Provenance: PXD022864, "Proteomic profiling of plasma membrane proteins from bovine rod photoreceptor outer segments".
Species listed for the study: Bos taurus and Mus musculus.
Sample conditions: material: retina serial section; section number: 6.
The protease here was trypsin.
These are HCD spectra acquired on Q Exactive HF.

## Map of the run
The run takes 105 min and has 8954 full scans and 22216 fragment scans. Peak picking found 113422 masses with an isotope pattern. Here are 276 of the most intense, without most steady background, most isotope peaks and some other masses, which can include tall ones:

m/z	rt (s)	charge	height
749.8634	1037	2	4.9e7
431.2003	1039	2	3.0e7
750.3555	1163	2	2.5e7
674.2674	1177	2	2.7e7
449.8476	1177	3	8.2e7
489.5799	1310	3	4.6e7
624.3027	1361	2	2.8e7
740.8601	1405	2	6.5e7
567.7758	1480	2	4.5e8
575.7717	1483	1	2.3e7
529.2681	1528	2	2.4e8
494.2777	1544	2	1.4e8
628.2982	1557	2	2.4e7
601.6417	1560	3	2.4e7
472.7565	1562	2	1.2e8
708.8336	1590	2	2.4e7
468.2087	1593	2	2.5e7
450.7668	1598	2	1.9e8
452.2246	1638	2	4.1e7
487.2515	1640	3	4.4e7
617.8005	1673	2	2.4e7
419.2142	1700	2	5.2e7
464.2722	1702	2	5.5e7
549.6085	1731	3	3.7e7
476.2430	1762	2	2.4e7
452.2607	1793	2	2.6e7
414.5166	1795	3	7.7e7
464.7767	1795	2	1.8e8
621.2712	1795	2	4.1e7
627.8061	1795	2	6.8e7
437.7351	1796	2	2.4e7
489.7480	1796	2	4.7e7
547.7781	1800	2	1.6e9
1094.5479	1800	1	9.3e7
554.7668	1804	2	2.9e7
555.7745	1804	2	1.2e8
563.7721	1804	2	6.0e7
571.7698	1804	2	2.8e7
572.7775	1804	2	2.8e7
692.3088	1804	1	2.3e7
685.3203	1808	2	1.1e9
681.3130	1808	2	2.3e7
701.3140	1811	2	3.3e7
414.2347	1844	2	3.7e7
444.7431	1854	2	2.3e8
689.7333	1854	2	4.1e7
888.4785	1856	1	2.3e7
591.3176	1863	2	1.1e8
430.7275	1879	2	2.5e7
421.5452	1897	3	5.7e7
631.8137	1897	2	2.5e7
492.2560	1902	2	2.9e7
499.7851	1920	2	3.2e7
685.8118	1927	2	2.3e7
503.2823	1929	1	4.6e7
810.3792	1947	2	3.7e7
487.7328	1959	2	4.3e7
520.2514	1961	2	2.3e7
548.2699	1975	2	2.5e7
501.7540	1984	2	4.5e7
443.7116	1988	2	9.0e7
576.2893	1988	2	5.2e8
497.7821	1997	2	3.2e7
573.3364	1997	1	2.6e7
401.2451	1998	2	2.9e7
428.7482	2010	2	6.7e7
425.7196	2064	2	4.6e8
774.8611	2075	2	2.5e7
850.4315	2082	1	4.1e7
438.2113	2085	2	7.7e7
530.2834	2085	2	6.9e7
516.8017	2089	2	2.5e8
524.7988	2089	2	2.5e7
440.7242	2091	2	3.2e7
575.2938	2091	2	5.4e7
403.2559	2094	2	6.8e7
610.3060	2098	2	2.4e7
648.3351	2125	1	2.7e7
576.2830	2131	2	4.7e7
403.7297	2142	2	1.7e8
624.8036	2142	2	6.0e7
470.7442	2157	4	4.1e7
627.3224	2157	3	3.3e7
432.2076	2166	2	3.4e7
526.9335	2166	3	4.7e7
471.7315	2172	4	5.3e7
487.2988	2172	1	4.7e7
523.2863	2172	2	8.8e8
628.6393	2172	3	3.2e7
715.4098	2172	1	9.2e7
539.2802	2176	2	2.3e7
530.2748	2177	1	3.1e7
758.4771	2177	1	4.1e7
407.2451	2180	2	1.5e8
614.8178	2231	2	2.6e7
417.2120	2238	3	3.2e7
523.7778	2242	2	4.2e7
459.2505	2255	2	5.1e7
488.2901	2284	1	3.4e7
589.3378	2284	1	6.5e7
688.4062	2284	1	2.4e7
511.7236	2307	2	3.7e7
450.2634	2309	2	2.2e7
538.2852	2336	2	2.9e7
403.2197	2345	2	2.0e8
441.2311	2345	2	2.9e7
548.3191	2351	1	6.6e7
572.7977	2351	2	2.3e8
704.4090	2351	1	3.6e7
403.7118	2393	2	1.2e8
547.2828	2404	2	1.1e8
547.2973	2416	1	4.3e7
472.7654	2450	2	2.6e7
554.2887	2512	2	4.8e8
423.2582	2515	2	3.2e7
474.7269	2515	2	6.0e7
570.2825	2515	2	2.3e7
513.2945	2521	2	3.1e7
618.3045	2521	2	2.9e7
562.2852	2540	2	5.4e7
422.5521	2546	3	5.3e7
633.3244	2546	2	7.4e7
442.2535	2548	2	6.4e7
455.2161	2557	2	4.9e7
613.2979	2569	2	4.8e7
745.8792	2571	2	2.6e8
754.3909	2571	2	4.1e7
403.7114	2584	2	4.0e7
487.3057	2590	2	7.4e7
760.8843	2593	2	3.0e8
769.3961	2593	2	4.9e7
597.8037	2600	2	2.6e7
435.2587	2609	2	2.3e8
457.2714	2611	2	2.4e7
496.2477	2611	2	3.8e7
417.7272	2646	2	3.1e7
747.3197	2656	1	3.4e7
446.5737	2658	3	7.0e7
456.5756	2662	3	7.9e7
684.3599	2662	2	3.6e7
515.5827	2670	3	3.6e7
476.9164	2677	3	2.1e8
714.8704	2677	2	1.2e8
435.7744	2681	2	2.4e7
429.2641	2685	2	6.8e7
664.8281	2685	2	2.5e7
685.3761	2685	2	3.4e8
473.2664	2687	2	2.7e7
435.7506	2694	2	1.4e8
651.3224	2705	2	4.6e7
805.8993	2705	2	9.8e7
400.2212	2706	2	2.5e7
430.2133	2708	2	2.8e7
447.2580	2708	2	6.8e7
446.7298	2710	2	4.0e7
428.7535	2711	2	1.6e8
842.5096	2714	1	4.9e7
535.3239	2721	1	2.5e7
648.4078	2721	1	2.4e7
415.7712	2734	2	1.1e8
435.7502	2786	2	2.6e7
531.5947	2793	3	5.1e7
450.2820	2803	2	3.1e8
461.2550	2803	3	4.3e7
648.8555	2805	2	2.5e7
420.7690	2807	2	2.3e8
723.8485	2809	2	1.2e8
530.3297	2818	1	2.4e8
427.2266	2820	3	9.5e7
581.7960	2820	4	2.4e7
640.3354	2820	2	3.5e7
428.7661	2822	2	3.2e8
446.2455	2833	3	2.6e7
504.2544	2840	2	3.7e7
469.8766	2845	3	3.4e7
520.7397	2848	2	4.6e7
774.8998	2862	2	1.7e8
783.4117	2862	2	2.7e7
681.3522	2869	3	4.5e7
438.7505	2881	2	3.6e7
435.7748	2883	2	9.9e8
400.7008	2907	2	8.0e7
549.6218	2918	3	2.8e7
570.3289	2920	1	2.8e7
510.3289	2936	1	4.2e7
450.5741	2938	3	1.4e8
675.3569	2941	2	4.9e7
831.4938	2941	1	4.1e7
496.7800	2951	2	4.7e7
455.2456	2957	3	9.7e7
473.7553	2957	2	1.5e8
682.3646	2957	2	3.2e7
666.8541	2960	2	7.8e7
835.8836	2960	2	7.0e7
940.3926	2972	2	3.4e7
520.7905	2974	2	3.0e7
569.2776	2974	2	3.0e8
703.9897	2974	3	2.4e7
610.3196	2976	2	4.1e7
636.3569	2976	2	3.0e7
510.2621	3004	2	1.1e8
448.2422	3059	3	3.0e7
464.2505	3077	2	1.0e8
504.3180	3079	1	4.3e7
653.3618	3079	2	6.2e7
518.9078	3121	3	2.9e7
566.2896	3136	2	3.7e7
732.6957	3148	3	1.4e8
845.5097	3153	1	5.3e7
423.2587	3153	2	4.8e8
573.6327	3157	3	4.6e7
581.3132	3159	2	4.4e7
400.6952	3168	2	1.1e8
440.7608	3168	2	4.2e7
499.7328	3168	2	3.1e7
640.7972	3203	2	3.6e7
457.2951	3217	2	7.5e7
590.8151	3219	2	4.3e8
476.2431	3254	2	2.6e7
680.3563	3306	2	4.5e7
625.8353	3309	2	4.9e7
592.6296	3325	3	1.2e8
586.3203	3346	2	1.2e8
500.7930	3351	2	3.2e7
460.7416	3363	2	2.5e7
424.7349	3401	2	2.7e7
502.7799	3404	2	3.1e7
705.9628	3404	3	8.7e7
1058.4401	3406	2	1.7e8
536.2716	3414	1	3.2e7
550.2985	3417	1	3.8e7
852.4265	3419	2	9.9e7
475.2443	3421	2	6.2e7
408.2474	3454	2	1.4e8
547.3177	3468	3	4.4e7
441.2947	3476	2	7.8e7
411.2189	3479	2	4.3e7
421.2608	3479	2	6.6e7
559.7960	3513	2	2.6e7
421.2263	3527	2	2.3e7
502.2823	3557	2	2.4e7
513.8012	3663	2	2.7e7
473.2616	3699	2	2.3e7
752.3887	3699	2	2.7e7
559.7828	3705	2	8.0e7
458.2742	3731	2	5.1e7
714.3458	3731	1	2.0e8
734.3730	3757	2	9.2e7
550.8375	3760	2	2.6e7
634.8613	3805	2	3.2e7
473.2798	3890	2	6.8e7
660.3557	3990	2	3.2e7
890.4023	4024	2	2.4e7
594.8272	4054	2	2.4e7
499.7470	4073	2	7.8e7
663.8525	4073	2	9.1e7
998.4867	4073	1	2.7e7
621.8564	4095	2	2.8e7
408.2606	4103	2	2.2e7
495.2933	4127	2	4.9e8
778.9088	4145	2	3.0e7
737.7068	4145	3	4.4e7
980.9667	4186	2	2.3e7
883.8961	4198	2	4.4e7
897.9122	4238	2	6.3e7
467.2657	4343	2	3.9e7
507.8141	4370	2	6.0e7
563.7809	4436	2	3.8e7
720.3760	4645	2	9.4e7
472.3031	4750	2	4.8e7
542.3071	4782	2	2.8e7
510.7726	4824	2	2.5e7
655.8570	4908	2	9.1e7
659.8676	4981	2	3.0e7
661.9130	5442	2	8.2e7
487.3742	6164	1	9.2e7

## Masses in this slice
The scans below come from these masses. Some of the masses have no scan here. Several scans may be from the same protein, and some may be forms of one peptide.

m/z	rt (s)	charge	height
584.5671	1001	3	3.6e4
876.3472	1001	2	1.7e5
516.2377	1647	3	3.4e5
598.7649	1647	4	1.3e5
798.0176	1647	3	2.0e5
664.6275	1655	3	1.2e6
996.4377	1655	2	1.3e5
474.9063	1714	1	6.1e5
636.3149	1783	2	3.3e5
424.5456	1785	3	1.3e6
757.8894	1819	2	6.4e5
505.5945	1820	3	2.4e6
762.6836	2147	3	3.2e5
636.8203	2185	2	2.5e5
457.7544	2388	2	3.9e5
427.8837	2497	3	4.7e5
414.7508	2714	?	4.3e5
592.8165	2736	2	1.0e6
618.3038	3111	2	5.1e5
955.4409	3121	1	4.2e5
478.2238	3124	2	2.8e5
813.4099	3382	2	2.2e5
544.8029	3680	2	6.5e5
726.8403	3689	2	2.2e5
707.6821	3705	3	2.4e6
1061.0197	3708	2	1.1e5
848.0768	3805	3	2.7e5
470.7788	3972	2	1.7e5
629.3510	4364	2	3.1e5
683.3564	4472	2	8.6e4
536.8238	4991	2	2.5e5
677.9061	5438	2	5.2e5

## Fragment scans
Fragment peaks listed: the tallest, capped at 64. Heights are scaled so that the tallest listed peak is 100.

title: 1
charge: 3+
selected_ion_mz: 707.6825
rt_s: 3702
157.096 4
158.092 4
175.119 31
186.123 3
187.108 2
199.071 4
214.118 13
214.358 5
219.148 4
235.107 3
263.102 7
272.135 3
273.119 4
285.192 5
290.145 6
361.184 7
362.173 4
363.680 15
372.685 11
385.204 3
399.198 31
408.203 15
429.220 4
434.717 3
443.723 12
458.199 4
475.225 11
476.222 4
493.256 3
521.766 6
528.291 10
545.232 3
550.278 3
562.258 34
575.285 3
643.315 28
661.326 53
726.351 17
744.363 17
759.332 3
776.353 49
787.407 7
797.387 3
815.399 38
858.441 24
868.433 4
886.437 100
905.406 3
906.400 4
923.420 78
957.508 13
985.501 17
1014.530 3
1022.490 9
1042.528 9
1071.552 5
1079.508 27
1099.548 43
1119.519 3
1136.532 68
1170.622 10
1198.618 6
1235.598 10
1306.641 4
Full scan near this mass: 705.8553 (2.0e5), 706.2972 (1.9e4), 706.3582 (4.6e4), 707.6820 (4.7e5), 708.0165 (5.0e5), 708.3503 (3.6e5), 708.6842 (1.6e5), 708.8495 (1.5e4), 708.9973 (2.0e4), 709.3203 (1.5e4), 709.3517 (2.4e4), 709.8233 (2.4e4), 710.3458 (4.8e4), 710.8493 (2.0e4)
Annotated peaks: y1 +R (175.12); y2 +D (290.15); y3 +A (361.18); y4 +N (475.23); y5 +S (562.26); y6 +V (661.33); y7 +D (776.35); y8 +F (923.42); y9 +V (1022.49); y10 +G (1079.51); y11 +G (1136.53); y12 +V (1235.60); y13 +A (1306.64); b3 2+ +RGT (158.09); b5 +GG (429.22); b6 +V (528.29); b7 +D (643.32); b8 +T (744.36); b8 2+ (372.69); b9 +A (815.40); b9 2+ (408.20); b10 +A (886.44); b10 2+ (443.72); b11 +V (985.50); b11 2+ (493.26); b12 +G (1042.53); b12 2+ (521.77); b13 +G (1099.55); b13 2+ (550.28); b14 +V (1198.62); y2-H2O (272.14); y2-NH3 (273.12); y4-NH3 (458.20); y5-NH3 (545.23); y7-NH3 (759.33); y8-H2O (905.41); y8-NH3 (906.40); b8-H2O (726.35); b8-H2O 2+ (363.68); b9-H2O 2+ (399.20); b10-H2O (868.43); b10-H2O 2+ (434.72); a9 (787.41); a10 (858.44); a11 (957.51); a12 (1014.53); a13 (1071.55); a14 (1170.62); int(GV) (157.10); int(VS) (187.11); int(GGV) (214.12); int(FD-CO) (235.11); int(FD) (263.10); int(VFD) (362.17)
Ranked matches:
#1 RGTGGVDTAAVGGVFDVSNADR (prob. 0.99)

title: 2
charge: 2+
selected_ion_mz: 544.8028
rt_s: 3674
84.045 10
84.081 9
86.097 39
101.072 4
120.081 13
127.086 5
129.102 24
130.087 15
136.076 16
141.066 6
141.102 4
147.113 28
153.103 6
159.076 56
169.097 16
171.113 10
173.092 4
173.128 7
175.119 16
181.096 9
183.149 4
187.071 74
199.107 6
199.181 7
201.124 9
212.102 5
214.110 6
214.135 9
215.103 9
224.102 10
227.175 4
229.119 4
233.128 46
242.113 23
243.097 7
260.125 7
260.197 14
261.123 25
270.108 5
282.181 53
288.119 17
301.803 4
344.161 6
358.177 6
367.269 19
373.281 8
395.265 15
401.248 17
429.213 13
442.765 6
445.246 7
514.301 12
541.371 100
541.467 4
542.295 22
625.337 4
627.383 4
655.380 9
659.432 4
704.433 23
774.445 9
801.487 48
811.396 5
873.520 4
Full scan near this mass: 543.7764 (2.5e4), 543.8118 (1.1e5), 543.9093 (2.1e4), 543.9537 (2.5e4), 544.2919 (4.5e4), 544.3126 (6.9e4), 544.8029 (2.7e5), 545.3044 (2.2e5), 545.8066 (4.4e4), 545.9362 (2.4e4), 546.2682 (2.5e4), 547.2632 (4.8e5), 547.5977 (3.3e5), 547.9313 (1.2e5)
Annotated peaks: y1 +K (147.11); y2 +I (260.20); y3 +L (373.28); y5 +PA (541.37); y6 +Y (704.43); y7 +P (801.49); y7 2+ (401.25); b2 +DA (187.07); b3 +T (288.12); y1-H2O (129.10); y1-NH3 (130.09); y8-H2O 2+ (442.77); b3-H2O (270.11); b8-H2O (811.40); a2 (159.08); a3 (260.13); int(PA-CO) (141.10); int(PA) (169.10); int(TP-CO) (171.11); int(AT) (173.09); int(TP-H2O) (181.10); int(TP) (199.11); int(LI-CO) (199.18); int(LI) (227.18); int(PY-CO) (233.13); int(PY) (261.12); int(PAL) (282.18); int(PYP) (358.18); int(PALI) (395.27); int(PYPA) (429.21); int(YPAL) (445.25); int(PYPAL) (542.30); int(PYPALI) (655.38); immonium K-NH3 (84.08); immonium L/I (86.10); immonium Y (136.08)
Ranked matches:
#1 DATPYPALIK (prob. 0.99)

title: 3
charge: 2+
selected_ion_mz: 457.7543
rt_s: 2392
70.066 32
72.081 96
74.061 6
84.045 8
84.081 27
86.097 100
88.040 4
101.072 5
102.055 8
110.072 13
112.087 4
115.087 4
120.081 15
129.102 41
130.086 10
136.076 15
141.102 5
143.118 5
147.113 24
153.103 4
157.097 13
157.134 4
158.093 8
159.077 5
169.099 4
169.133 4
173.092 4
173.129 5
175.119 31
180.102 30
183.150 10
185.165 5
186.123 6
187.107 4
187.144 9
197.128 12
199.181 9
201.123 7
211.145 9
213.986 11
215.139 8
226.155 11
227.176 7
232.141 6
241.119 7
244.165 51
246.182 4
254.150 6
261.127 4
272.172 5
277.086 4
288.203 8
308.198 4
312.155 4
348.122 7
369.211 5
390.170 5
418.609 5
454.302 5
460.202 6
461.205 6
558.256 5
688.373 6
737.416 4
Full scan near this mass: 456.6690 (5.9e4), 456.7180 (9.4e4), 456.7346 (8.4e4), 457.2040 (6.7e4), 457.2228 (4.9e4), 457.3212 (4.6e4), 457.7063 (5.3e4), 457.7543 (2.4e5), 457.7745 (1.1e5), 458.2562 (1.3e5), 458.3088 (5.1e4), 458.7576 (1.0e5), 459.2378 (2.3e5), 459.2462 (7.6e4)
Annotated peaks: y1 +K (147.11); y2 +P (244.17); y4 +PI (454.30); b2 +IM(+15.99) (261.13); b3 +E (390.17); b4 +A (461.21); b5 +P (558.26); y1-H2O (129.10); y1-NH3 (130.09); y2-H2O (226.16); y7-CH4SO (737.42); b2-CH4SO (197.13); int(PIP) (308.20); int(M(+15.99)EA) (348.12); immonium P (70.07); immonium E-H2O (84.05); immonium K-NH3 (84.08); immonium L/I (86.10); immonium E (102.06)
Ranked matches:
#1 IM(+15.99)EAPIPK (prob. 0.99)

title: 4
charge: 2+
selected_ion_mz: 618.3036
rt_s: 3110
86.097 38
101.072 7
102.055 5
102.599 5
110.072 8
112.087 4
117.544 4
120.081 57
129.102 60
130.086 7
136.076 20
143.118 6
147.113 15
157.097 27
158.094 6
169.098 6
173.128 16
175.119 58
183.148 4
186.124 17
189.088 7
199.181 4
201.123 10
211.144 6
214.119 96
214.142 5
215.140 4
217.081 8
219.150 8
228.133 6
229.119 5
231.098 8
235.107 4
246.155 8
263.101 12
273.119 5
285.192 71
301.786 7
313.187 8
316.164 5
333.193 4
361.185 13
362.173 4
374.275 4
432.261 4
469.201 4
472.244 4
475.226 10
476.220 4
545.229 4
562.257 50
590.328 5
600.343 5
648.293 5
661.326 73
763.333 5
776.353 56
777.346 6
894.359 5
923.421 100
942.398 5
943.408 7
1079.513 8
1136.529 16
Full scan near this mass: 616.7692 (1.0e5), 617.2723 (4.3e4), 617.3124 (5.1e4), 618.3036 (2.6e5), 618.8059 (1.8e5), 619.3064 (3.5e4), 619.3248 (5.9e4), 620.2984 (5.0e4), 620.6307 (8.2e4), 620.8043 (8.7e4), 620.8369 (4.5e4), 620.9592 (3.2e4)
Compared with scan 1, this peptide measures about 885.43 Da lighter. The peaks in common include scan 1's y3, y4, y5, y6, y7, y8, y10 and y11. Shifted by that mass: scan 1's b12 to 157.10 (b2 here), b13 to 214.12 (b3 here), b14 to 313.19 (b4 here).
Annotated peaks: y1 +R (175.12); y3 +AD (361.19); y4 +N (475.23); y5 +S (562.26); y6 +V (661.33); y7 +D (776.35); y8 +F (923.42); y10 +GV (1079.51); y11 +G (1136.53); b2 +VG (157.10); b3 +G (214.12); b4 +V (313.19); y1-NH3 (158.09); y2-NH3 (273.12); y5-NH3 (545.23); a2 (129.10); a3 (186.12); a4 (285.19); int(FD-CO) (235.11); int(FD) (263.10); int(VFD) (362.17); immonium R-NH3 (112.09); immonium F (120.08)
Ranked matches:
#1 VGGVFDVSNADR (prob. 0.99)

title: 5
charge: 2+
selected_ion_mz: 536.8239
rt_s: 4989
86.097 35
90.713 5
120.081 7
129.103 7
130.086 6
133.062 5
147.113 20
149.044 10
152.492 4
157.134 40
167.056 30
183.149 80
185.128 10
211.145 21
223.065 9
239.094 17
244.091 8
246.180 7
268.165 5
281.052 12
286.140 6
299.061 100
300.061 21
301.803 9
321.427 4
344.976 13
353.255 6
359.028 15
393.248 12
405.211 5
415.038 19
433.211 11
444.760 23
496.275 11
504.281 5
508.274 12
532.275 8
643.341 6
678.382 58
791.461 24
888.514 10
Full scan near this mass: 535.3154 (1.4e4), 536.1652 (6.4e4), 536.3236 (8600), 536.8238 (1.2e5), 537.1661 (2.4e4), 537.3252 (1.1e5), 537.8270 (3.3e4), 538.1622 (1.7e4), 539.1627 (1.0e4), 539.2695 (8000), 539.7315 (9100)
Annotated peaks: y1 +K (147.11); y2 +V (246.18); y3 +F (393.25); y4 +D (508.27); y6 +GI (678.38); y7 +I (791.46); y8 +P (888.51); y8 2+ (444.76); b2 +AL (185.13); y1-H2O (129.10); y1-NH3 (130.09); a2 (157.13); int(PIG) (268.17); int(GID) (286.14); int(PIGID) (496.28); int(PIGIDF) (643.34); immonium L/I (86.10); immonium F (120.08)
Ranked matches:
#1 ALPIGIDFVK (prob. 0.99)

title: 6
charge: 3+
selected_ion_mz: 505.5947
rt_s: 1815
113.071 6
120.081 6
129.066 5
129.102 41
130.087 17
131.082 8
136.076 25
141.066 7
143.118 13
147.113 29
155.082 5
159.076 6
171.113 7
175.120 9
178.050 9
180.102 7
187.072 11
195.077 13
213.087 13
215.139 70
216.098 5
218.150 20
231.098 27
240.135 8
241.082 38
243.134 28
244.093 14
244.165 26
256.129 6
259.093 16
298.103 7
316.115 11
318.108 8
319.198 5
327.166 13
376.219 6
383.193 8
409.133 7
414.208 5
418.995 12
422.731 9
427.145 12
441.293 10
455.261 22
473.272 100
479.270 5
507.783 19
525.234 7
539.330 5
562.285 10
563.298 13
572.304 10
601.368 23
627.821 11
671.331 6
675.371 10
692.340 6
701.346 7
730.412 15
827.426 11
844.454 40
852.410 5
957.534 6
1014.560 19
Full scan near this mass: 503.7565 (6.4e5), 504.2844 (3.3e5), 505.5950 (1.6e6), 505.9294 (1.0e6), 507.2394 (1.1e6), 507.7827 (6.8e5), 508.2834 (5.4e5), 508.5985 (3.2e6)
Annotated peaks: y1 +K (147.11); y2 +A (218.15); y3 +T (319.20); y4 +G (376.22); y5 +P (473.27); y6 +K (601.37); y7 +E (730.41); y8 +N (844.45); y8 2+ (422.73); y9 +L (957.53); y9 2+ (479.27); y10 +G (1014.56); y10 2+ (507.78); y11 2+ +E (572.30); y13 2+ +EE (701.35); b2 +IE (243.13); b6 (671.33); y1-H2O (129.10); y1-NH3 (130.09); y4-NH3 2+ (180.10); y5-H2O (455.26); y8-NH3 (827.43); y11-H2O 2+ (563.30); y12-H2O 2+ (627.82); y13-H2O 2+ (692.34); a2 (215.14); int(GT-CO) (131.08); int(GT-H2O) (141.07); int(GL-CO) (143.12); int(PG) (155.08); int(GT) (159.08); int(GL) (171.11); int(EG) (187.07); int(NE-CO) (216.10); int(EE-CO) (231.10); int(EE-H2O) (241.08); int(NE) (244.09); int(PGT) (256.13); int(EE) (259.09); int(EEG-H2O) (298.10); int(EEG) (316.12); int(PGTA) (327.17)
Ranked matches:
#1 IEEEGLNEKPGTAK (prob. 0.99)

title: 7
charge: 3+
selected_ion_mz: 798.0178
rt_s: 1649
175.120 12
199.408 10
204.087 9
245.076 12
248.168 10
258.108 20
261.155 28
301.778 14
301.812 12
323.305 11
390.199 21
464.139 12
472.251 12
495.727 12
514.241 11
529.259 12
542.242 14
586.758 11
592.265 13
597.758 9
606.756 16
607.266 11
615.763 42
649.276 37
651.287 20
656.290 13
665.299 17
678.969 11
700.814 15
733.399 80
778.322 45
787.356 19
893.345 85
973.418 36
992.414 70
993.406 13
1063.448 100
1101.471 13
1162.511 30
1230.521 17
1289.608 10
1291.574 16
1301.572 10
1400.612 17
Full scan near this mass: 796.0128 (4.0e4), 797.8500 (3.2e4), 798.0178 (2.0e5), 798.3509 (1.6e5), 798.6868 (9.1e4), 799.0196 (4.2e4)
Annotated peaks: y2 +NK (261.16); y3 +E (390.20); y6 +GSD (649.28); y7 +E (778.32); y8 +D (893.35); y9 +V (992.41); y10 +A (1063.45); y11 +V (1162.51); y12 +E (1291.57); b2 +ED (245.08); b6 (787.36); b8 +GE (973.42); b9 +Q (1101.47); b10 +E (1230.52); b10 2+ (615.76); b11 2+ +V (665.30); b12 +A (1400.61); b12 2+ (700.81); b9-H2O 2+ (542.24); b10-H2O 2+ (606.76); b11-H2O 2+ (656.29); b18-NH3 2+ (993.41); int(EQ) (258.11)
Ranked matches:
#1 EDRKEEGEQEVAVDEGSDENK (prob. 0.99)

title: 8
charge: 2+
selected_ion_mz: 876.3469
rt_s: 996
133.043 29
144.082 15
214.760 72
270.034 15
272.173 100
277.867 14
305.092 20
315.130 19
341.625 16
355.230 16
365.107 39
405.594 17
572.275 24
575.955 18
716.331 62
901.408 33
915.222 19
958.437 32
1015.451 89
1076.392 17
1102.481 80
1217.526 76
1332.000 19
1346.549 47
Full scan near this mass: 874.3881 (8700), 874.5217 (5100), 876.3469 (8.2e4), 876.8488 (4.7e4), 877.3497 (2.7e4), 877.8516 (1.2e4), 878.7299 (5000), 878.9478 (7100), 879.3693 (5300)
Annotated peaks: y2 +PR (272.17); y6 (572.28); y8 +GS (716.33); y10 +GQ (901.41); y11 +G (958.44); y12 +G (1015.45); y13 +S (1102.48); y14 +D (1217.53); y15 +E (1346.55); b3 +SGC(+57.02) (305.09); immonium C(cam) (133.04)
Ranked matches:
#1 SGC(+57.02)TEDSGGGQGSGGGEPR (prob. 0.99)

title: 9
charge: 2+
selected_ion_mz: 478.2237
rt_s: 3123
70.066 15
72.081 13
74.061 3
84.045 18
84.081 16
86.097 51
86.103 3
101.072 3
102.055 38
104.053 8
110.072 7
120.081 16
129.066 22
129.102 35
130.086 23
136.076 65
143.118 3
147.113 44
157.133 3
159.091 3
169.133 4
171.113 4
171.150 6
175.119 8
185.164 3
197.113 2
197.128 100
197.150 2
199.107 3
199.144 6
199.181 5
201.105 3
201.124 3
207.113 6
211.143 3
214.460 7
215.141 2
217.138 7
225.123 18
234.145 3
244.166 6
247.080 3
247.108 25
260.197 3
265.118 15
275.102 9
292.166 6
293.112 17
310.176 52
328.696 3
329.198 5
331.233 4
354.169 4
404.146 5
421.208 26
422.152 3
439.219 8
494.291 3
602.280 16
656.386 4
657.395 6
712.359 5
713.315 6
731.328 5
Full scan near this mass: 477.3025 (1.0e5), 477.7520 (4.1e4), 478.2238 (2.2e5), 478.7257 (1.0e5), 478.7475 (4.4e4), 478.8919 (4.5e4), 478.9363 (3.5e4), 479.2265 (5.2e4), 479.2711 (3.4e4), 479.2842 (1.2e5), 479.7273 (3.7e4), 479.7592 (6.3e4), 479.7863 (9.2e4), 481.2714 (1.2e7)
Annotated peaks: y1 +K (147.11); y2 +Y (310.18); y3 +E (439.22); y4 +Y (602.28); y5 +E (731.33); b2 +(-17.03)-QI (225.12); b3 +E (354.17); y1-H2O (129.10); y1-NH3 (130.09); y2-H2O (292.17); y3-H2O (421.21); y5-H2O (713.32); b2-H2O (207.11); a1 (84.05); a2 (197.13); int(EY-CO) (265.12); int(EY-H2O) (275.10); int(EY) (293.11); immonium K-NH3 (84.08); immonium L/I (86.10); immonium Q (101.07); immonium E (102.06); immonium Y (136.08)
Ranked matches:
#1 (-17.03)-QIEYEYK (prob. 0.99)

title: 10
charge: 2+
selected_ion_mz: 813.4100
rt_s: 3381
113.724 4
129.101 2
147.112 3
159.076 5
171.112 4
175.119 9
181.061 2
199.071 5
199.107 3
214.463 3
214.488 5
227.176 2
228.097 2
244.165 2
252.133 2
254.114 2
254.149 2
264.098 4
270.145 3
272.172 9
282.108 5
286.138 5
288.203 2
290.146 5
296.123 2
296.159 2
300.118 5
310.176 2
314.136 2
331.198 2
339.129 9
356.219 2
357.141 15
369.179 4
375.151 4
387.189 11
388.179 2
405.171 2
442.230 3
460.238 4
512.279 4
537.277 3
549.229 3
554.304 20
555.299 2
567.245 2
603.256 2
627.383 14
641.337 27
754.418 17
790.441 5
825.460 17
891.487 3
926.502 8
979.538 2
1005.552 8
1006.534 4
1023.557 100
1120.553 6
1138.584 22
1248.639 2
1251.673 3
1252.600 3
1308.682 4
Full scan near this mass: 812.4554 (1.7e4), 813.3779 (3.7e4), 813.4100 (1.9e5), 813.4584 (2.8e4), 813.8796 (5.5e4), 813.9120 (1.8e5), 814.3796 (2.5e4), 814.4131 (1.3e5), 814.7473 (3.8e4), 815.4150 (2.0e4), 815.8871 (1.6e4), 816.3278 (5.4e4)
Annotated peaks: y1 +R (175.12); y2 +P (272.17); y5 +PAN (554.30); y6 +S (641.34); y7 +L (754.42); y8 +A (825.46); y9 +T (926.50); y10 +P (1023.56); y10 2+ (512.28); y11 +D (1138.58); y12 +L (1251.67); y13 +G (1308.68); b4 (375.15); b6 +LD (603.26); y5-NH3 (537.28); y10-H2O (1005.55); y10-NH3 (1006.53); b2-H2O (199.07); b3-H2O (300.12); b4-H2O (357.14); int(TG) (159.08); int(GL) (171.11); int(PT) (199.11); int(PTA-H2O) (252.13); int(PTA) (270.15); int(GLD) (286.14); int(DPT-H2O) (296.12); int(DPT) (314.14); int(TGLD) (387.19)
Ranked matches:
#1 ESTGLDPTALSPANPR (prob. 0.99)

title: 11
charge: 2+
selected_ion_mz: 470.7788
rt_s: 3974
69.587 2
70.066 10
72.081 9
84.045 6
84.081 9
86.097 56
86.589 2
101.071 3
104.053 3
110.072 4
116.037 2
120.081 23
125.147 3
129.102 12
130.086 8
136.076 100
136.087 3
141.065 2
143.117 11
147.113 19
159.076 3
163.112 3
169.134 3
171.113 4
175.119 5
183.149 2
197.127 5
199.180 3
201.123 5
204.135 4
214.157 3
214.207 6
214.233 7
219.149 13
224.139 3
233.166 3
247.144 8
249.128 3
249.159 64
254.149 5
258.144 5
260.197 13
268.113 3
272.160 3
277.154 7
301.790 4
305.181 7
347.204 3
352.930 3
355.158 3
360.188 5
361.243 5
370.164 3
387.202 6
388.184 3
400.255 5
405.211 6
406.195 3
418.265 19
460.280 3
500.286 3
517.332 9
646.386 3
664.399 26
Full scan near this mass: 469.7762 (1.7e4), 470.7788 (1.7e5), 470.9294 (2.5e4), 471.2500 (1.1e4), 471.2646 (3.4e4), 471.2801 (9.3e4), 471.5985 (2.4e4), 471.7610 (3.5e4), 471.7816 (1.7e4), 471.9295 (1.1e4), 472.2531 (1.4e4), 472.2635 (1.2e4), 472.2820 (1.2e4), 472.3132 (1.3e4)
Annotated peaks: y1 +K (147.11); y2 +L (260.20); y3 +T (361.24); y4 +G (418.27); y5 +V (517.33); y6 +F (664.40); b2 +YI (277.15); y1-H2O (129.10); y1-NH3 (130.09); y4-H2O (400.26); y4-NH3 2+ (201.12); y6-H2O (646.39); a2 (249.16); int(GT-H2O) (141.07); int(GT) (159.08); int(FV-CO) (219.15); int(FV) (247.14); int(GTL-H2O) (254.15); int(VGT) (258.14); int(GTL) (272.16); int(FVGT) (405.21); immonium V (72.08); immonium K-NH3 (84.08); immonium L/I (86.10); immonium F (120.08); immonium Y (136.08)
Ranked matches:
#1 YIFVGTLK (prob. 0.99)

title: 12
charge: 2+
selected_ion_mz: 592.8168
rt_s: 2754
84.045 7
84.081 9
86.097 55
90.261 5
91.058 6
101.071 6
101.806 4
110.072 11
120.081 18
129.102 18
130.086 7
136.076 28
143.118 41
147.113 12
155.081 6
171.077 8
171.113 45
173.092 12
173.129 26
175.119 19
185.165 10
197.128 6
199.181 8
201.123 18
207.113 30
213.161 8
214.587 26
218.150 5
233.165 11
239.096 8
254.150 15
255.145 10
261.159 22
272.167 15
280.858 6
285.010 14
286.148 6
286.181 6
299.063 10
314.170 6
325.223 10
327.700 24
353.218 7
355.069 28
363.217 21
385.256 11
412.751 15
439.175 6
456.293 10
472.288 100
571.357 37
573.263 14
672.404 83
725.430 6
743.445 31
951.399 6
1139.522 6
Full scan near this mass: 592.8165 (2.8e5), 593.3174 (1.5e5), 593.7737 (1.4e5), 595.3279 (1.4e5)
Annotated peaks: no assignments
Ranked matches: no reliable match

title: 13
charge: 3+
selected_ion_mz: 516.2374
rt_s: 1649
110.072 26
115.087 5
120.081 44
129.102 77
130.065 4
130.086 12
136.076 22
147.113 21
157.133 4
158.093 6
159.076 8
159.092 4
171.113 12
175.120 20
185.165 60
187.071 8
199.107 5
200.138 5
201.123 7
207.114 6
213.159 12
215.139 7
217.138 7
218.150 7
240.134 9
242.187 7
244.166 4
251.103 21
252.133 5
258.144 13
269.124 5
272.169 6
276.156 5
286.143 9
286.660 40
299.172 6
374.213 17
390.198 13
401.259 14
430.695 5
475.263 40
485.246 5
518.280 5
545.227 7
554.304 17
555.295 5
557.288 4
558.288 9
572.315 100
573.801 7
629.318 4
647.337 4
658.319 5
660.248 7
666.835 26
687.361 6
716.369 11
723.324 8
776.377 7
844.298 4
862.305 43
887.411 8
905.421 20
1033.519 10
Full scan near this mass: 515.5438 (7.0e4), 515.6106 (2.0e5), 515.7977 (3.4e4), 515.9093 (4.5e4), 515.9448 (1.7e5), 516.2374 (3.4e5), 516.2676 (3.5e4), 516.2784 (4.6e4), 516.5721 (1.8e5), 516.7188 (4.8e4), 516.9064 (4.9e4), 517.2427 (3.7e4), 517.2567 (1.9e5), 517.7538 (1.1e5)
Annotated peaks: y1 +R (175.12); y3 +AQ (374.21); y4 +T (475.26); y5 +P (572.32); y5 2+ (286.66); b2 +AK (200.14); b5 +DDD (545.23); b6 +D (660.25); b8 +SD (862.31); y1-NH3 (158.09); y5-H2O (554.30); y5-NH3 (555.30); b8-H2O (844.30)
Ranked matches:
#1 AKDDDDSDIPTAQR (prob. 0.99)

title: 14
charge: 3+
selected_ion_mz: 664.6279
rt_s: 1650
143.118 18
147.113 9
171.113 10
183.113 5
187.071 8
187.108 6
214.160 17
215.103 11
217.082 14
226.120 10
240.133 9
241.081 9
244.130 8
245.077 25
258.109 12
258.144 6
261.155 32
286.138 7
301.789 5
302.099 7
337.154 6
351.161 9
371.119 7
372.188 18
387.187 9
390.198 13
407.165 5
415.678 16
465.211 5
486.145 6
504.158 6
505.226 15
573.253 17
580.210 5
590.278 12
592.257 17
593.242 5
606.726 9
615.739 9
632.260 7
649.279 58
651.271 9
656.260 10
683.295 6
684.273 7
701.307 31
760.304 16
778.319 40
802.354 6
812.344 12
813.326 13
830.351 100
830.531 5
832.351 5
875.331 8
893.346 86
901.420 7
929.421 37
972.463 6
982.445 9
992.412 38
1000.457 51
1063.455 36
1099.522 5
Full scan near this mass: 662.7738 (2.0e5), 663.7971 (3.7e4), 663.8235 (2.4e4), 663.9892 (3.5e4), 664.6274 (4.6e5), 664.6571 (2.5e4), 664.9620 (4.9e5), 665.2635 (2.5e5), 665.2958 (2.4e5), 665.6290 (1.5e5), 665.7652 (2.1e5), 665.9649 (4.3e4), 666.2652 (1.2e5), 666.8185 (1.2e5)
Compared with scan 7, the neutral mass is about 400.17 Da lighter. Shared peaks include that scan's y2, y3, y6, y7, y8, y9 and y10. Shifted by that mass, divided by the ion's charge: that scan's b6 to 387.19 (b3 here), b8 to 573.25 (b5 here), b9 to 701.31 (b6 here), b10 to 830.35 (b7 here), b10 2+ to 415.68 (b7 2+ here).
Annotated peaks: y1 +K (147.11); y2 +N (261.16); y3 +E (390.20); y4 +D (505.23); y5 +S (592.26); y6 +G (649.28); y7 +E (778.32); y8 +D (893.35); y9 +V (992.41); y10 +A (1063.46); b2 +KE (258.14); b3 +E (387.19); b5 +GE (573.25); b6 +Q (701.31); b6 2+ (351.16); b7 +E (830.35); b7 2+ (415.68); b8 +V (929.42); b8 2+ (465.21); b9 +A (1000.46); b10 +V (1099.52); y2-NH3 (244.13); y3-H2O (372.19); y7-H2O (760.30); y8-H2O (875.33); b2-H2O (240.13); b6-H2O (683.30); b7-H2O (812.34); b7-NH3 (813.33); b7-NH3 2+ (407.17); b9-H2O (982.45); a7 (802.35); a8 (901.42); a9 (972.46); int(VA-CO) (143.12); int(VA) (171.11); int(EG) (187.07); int(VD-CO) (187.11); int(VD) (215.10); int(DE-CO) (217.08); int(DE) (245.08); int(EQ) (258.11); int(AVD) (286.14); int(DEG) (302.10)
Ranked matches:
#1 KEEGEQEVAVDEGSDENK (prob. 0.99)

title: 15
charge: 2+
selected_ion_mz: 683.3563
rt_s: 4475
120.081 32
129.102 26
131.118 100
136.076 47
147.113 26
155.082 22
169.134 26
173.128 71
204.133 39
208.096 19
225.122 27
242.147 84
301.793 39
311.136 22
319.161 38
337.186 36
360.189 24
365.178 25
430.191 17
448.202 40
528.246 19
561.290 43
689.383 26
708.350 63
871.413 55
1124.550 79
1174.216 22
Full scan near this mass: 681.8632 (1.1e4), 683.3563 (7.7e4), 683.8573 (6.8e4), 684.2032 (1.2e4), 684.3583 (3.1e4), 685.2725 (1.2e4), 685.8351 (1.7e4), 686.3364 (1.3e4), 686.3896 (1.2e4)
Annotated peaks: y1 +K (147.11); y2 +G (204.13); y3 +D (319.16); y4 +E (448.20); y5 +L (561.29); y6 +F (708.35); y7 +Y (871.41); y10 +GPV (1124.55); b2 +IQ (242.15); y1-H2O (129.10); y4-H2O (430.19); b2-NH3 (225.12); int(GP) (155.08); int(YF) (311.14); int(PVY) (360.19); immonium F (120.08); immonium Y (136.08)
Ranked matches:
#1 IQGPVYFLEDGK (prob. 0.99)

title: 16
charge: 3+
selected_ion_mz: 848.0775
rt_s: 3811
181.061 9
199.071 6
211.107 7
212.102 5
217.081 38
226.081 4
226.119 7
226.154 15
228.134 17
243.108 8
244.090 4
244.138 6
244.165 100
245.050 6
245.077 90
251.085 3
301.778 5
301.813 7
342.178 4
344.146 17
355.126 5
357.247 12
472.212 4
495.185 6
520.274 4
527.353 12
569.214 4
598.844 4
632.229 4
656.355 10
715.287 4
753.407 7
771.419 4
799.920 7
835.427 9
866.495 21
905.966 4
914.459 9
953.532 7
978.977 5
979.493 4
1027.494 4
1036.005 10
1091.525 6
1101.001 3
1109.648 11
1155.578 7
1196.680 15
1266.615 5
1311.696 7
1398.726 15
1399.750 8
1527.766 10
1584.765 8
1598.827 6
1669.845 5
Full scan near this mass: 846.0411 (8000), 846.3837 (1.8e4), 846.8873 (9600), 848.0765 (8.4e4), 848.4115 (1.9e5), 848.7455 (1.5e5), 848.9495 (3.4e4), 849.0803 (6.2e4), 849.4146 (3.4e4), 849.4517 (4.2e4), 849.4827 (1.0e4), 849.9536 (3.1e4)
Annotated peaks: y2 +PK (244.17); y3 +L (357.25); y5 +GL (527.35); y7 +ED (771.42); y10 +PLK (1109.65); y11 +S (1196.68); y11 2+ (598.84); y12 +D (1311.70); y12 2+ (656.36); y13 +S (1398.73); y14 +E (1527.77); y15 +A (1598.83); y15 2+ (799.92); y16 +A (1669.85); y16 2+ (835.43); y18 2+ +GT (914.46); y19 2+ +E (978.98); y20 2+ +N (1036.01); b2 +DE (245.08); b3 +V (344.15); b4 +Q (472.21); b6 +NE (715.29); y2-H2O (226.15); y7-H2O (753.41); y18-NH3 2+ (905.97); y20-NH3 2+ (1027.49); y21-NH3 2+ (1091.53); b5-NH3 (569.21); a2 (217.08); int(NE-H2O) (226.08); int(VQ) (228.13); int(QN) (243.11); int(NE) (244.09)
Ranked matches:
#1 DEVQNEGTAAESDSPLKEDGLLPK (prob. 0.99)

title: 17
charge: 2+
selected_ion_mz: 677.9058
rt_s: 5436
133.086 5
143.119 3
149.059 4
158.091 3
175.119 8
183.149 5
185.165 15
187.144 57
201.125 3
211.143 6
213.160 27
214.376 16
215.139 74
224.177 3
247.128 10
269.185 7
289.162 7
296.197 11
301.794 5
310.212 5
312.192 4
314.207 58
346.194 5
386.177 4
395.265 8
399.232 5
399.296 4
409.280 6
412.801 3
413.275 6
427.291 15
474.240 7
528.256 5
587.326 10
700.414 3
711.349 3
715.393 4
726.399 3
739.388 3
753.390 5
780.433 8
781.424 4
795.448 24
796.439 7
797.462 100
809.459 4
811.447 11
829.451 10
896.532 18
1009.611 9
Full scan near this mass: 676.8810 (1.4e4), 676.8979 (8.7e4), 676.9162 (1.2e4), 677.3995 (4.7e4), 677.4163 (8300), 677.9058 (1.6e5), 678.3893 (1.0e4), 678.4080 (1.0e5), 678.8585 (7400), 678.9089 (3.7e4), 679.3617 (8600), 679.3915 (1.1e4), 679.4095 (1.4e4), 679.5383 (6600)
Annotated peaks: no assignments
Ranked matches: no reliable match

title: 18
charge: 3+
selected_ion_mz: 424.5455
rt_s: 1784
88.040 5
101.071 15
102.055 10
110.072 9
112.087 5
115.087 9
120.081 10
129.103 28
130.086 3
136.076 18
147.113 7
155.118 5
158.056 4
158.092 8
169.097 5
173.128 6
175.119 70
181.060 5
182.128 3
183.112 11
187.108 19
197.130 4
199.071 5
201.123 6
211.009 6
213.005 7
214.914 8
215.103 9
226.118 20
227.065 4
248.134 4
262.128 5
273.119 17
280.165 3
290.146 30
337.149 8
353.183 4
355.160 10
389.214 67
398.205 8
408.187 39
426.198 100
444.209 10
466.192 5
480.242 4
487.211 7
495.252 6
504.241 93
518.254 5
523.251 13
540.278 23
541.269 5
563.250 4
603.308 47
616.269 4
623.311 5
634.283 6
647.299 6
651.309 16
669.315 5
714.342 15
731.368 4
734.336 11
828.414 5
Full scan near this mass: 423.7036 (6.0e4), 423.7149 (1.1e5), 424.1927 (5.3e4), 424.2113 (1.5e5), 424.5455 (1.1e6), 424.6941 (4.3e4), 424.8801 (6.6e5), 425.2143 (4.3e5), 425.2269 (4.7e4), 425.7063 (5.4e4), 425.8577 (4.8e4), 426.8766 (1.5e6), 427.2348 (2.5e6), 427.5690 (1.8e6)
Annotated peaks: y1 +R (175.12); y2 +D (290.15); y3 +V (389.21); y4 +D (504.24); y5 +V (603.31); y6 +Q (731.37); y7 +P (828.41); b4 (444.21); b6 +PQ (669.32); y1-NH3 (158.09); y2-NH3 (273.12); y4-NH3 (487.21); y6-NH3 (714.34); b2-H2O (227.07); b3-H2O (355.16); b4-H2O (426.20); b5-H2O (523.25); b5-H2O 2+ (262.13); b6-H2O (651.31); a1 (102.06); int(AP) (169.10); int(VD-CO) (187.11); int(VD) (215.10); int(PQ) (226.12); immonium D (88.04); immonium Q (101.07); immonium R-NH3 (112.09)
Ranked matches:
#1 EDKAPQVDVDR (prob. 0.99)

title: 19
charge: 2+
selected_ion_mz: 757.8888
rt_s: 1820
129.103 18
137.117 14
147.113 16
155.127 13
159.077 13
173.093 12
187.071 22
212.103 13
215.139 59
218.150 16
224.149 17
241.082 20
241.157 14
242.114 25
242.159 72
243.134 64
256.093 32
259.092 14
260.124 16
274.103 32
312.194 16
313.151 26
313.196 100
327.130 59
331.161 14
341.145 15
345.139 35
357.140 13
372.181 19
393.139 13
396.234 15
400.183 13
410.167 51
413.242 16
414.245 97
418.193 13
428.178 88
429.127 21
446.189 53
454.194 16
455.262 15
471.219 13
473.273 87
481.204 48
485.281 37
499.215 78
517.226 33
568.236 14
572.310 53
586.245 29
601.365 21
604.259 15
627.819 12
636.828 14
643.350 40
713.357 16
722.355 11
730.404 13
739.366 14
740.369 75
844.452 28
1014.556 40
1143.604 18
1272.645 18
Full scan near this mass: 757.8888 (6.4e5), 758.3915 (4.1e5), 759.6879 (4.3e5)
Same neutral mass as scan 6, in a different charge state and at about the same time. Shared peaks include scan 6's y1, y2, y5, y6, y7, y8, y10 and y11 2+.
Annotated peaks: y1 +K (147.11); y2 +A (218.15); y5 +PGT (473.27); y6 +K (601.37); y7 +E (730.40); y8 +N (844.45); y10 +GL (1014.56); y11 +E (1143.60); y11 2+ (572.31); y12 +E (1272.65); y12 2+ (636.83); b2 +IE (243.13); b3 +E (372.18); y1-H2O (129.10); y5-H2O (455.26); y12-H2O 2+ (627.82); a2 (215.14)
Ranked matches:
#1 IEEEGLNEKPGTAK (prob. 0.99)

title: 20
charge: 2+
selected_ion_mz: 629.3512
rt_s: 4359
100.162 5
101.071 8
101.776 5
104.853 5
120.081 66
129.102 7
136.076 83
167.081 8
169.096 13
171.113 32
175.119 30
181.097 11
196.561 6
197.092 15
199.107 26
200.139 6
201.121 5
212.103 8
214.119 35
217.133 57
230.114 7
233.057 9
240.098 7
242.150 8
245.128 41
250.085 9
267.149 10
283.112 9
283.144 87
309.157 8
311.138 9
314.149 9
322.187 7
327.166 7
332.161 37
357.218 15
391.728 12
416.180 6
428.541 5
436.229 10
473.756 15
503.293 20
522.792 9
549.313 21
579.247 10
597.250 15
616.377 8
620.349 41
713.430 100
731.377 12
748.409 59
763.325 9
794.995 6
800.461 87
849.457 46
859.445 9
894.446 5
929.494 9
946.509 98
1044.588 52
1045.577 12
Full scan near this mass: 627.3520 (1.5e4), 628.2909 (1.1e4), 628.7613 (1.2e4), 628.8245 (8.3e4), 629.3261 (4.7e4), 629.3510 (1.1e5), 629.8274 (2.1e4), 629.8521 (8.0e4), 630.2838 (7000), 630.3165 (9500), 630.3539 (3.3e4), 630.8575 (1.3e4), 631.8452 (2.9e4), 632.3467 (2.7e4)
Annotated peaks: y1 +R (175.12); y5 (503.29); y6 +L (616.38); y7 +P (713.43); y7 2+ (357.22); y8 +S (800.46); y10 +PF (1044.59); y10 2+ (522.79); b2 +VN (214.12); y8-H2O 2+ (391.73); b2-NH3 (197.09); precursor-H2O 2+ (620.35); int(PFS-H2O) (314.15); int(PFS) (332.16); immonium F (120.08)
Ranked matches:
#1 VNPFSPLGTGIR (prob. 0.99)

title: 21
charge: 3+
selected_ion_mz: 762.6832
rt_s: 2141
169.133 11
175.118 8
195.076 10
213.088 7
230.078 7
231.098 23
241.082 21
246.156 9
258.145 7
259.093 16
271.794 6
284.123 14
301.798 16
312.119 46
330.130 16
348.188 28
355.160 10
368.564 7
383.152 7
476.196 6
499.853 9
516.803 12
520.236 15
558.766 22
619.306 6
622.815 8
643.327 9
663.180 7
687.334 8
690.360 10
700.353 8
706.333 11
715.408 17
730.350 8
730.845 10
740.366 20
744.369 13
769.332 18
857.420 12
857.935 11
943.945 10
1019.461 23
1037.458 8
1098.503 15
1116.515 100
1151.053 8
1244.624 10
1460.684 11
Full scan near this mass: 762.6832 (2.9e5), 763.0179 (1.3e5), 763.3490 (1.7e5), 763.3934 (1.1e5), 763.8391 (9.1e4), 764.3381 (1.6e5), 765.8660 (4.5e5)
Annotated peaks: y4 (348.19); y6 +GN(+0.98) (520.24); y7 +V (619.31); y8 +S (706.33); y11 +PSE (1019.46); y12 +P (1116.52); y12 2+ (558.77); y13 +K (1244.62); y13 2+ (622.82); y14 2+ +E (687.33); y15 +S (1460.68); y15 2+ (730.85); y18 2+ +GPV (857.42); b2 +EE (259.09); b3 +A (330.13); y12-H2O (1098.50); b2-H2O (241.08); b3-H2O (312.12); b4-H2O (383.15); a2 (231.10); int(GDG) (230.08); int(EK) (258.15)
Ranked matches:
#1 EEAAGDGPVSEKPPSESVGN(+0.98)GGSK (prob. 0.98)

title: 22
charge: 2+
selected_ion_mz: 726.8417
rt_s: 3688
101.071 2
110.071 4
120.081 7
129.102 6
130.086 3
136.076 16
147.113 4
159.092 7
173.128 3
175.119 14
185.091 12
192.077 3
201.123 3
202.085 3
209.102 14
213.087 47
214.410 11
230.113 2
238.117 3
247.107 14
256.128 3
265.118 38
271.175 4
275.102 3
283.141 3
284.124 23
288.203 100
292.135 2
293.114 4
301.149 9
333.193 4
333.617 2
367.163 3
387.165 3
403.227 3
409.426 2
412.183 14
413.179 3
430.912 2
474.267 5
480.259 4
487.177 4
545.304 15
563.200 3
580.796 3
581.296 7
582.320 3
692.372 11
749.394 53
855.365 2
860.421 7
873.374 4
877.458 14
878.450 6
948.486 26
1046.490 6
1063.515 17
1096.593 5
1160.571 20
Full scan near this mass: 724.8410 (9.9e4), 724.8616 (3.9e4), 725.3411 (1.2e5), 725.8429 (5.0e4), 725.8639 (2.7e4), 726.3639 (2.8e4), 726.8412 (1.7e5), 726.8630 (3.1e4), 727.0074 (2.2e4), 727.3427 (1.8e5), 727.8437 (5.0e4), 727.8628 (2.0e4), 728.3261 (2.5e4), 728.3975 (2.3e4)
Annotated peaks: y1 +R (175.12); y2 +I (288.20); y3 +D (403.23); y4 +A (474.27); y5 +A (545.30); y6 +F (692.37); y7 +G (749.39); y8 +Q (877.46); y9 +A (948.49); y10 +D (1063.52); y11 +P (1160.57); b2 +EY (293.11); y2-NH3 (271.18); y8-NH3 (860.42); y10-NH3 (1046.49); b2-H2O (275.10); b4-H2O (487.18); a2 (265.12); int(PD-CO) (185.09); int(PD) (213.09); int(PDA) (284.12); int(PDAQ) (412.18); immonium Q (101.07); immonium F (120.08); immonium Y (136.08)
Ranked matches:
#1 EYPDAQGFAADIR (prob. 0.99)

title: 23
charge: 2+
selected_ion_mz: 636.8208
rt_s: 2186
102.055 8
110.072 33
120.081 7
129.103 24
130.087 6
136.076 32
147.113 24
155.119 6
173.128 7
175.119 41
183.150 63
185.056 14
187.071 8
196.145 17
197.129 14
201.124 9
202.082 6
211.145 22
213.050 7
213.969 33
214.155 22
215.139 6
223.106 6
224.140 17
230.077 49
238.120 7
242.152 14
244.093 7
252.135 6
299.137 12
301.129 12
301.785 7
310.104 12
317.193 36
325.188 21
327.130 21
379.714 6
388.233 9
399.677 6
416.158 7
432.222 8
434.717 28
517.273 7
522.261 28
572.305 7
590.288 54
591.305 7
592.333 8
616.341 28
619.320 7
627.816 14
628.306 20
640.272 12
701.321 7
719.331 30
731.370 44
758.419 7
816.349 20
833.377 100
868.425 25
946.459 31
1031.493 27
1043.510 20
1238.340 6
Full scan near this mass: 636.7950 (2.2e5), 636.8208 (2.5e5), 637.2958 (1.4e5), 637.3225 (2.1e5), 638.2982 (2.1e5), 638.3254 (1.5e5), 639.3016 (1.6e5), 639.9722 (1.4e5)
Annotated peaks: y1 +R (175.12); y3 +NV (388.23); y4 +E (517.27); y5 +V (616.34); y6 +D (731.37); y7 +H (868.43); y7 2+ (434.72); y8 +Y (1031.49); b2 +QL (242.15); b2-H2O (224.14); b5-NH3 (640.27); a2 (214.16); precursor-H2O 2+ (627.82); precursor-NH3 2+ (628.31); int(YHD) (416.16); immonium E (102.06); immonium H (110.07); immonium Y (136.08)
Ranked matches:
#1 QLYHDVENVR (prob. 0.99)
Likely also present: DNPLNEGTDAAR [z=2] - b2 (230.08); y3 (317.19); b3 (327.13); y4 (432.22); y6 (590.29); y7 (719.33); y8 (833.38); y9 (946.46); y10 (1043.51)

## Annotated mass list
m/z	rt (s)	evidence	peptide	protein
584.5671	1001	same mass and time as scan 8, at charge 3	SGC(+57.02)TEDSGGGQGSGGGEPR	Impdh1
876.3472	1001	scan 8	SGC(+57.02)TEDSGGGQGSGGGEPR	Impdh1
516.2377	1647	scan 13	AKDDDDSDIPTAQR	Spag9
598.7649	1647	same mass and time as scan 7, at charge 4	EDRKEEGEQEVAVDEGSDENK	Hmgn5
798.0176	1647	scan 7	EDRKEEGEQEVAVDEGSDENK	Hmgn5
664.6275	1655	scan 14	KEEGEQEVAVDEGSDENK	Hmgn5
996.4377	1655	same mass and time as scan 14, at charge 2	KEEGEQEVAVDEGSDENK	Hmgn5
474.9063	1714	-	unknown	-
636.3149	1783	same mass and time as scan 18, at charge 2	EDKAPQVDVDR	Gars1
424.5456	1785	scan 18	EDKAPQVDVDR	Gars1
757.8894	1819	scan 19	IEEEGLNEKPGTAK	Hmgn5
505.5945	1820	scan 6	IEEEGLNEKPGTAK	Hmgn5
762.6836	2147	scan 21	EEAAGDGPVSEKPPSESVGN(+0.98)GGSK	Otud7b
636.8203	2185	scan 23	QLYHDVENVR	Elmod2
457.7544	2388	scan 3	IM(+15.99)EAPIPK	Hmgn5
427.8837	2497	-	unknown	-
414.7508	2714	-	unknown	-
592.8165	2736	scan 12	unknown	-
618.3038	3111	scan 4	VGGVFDVSNADR	Ckb
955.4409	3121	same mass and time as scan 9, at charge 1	(-17.03)-QIEYEYK	Lmnb1
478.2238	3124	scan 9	(-17.03)-QIEYEYK	Lmnb1
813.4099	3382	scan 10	ESTGLDPTALSPANPR	Pitpnm3
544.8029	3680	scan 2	DATPYPALIK	Ide
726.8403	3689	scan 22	EYPDAQGFAADIR	Brd3
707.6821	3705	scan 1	RGTGGVDTAAVGGVFDVSNADR	Ckb
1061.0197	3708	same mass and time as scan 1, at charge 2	RGTGGVDTAAVGGVFDVSNADR	Ckb
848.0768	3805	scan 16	DEVQNEGTAAESDSPLKEDGLLPK	Ccar2
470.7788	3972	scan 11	YIFVGTLK	Otud7b
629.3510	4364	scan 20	VNPFSPLGTGIR	Wdr17
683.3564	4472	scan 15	IQGPVYFLEDGK	Wdr17
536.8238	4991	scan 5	ALPIGIDFVK	Wdr17
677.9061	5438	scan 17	unknown	-

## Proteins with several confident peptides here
- Scans 1 and 4: 2 peptides of Creatine kinase B-type (Ckb, Q04447). These scans cover residues 320-341 of its 381 residues.
- Scans 3, 6, 7, 14 and 19: 4 peptides of High mobility group nucleosome-binding domain-containing protein 5 (Hmgn5, Q9JL35). These scans cover residues 84-91, 153-166 and 360-380 of its 406 residues.
- Scans 5, 15 and 20: 3 peptides of WD repeat domain 17 (Wdr17, E9Q271). These scans cover residues 1111-1120, 1282-1293 and 1307-1318 of its 1322 residues.
- Scans 11 and 21: 2 peptides of OTU domain-containing protein 7B (Otud7b, B2RUR8). These scans cover residues 565-588 and 610-617 of its 840 residues.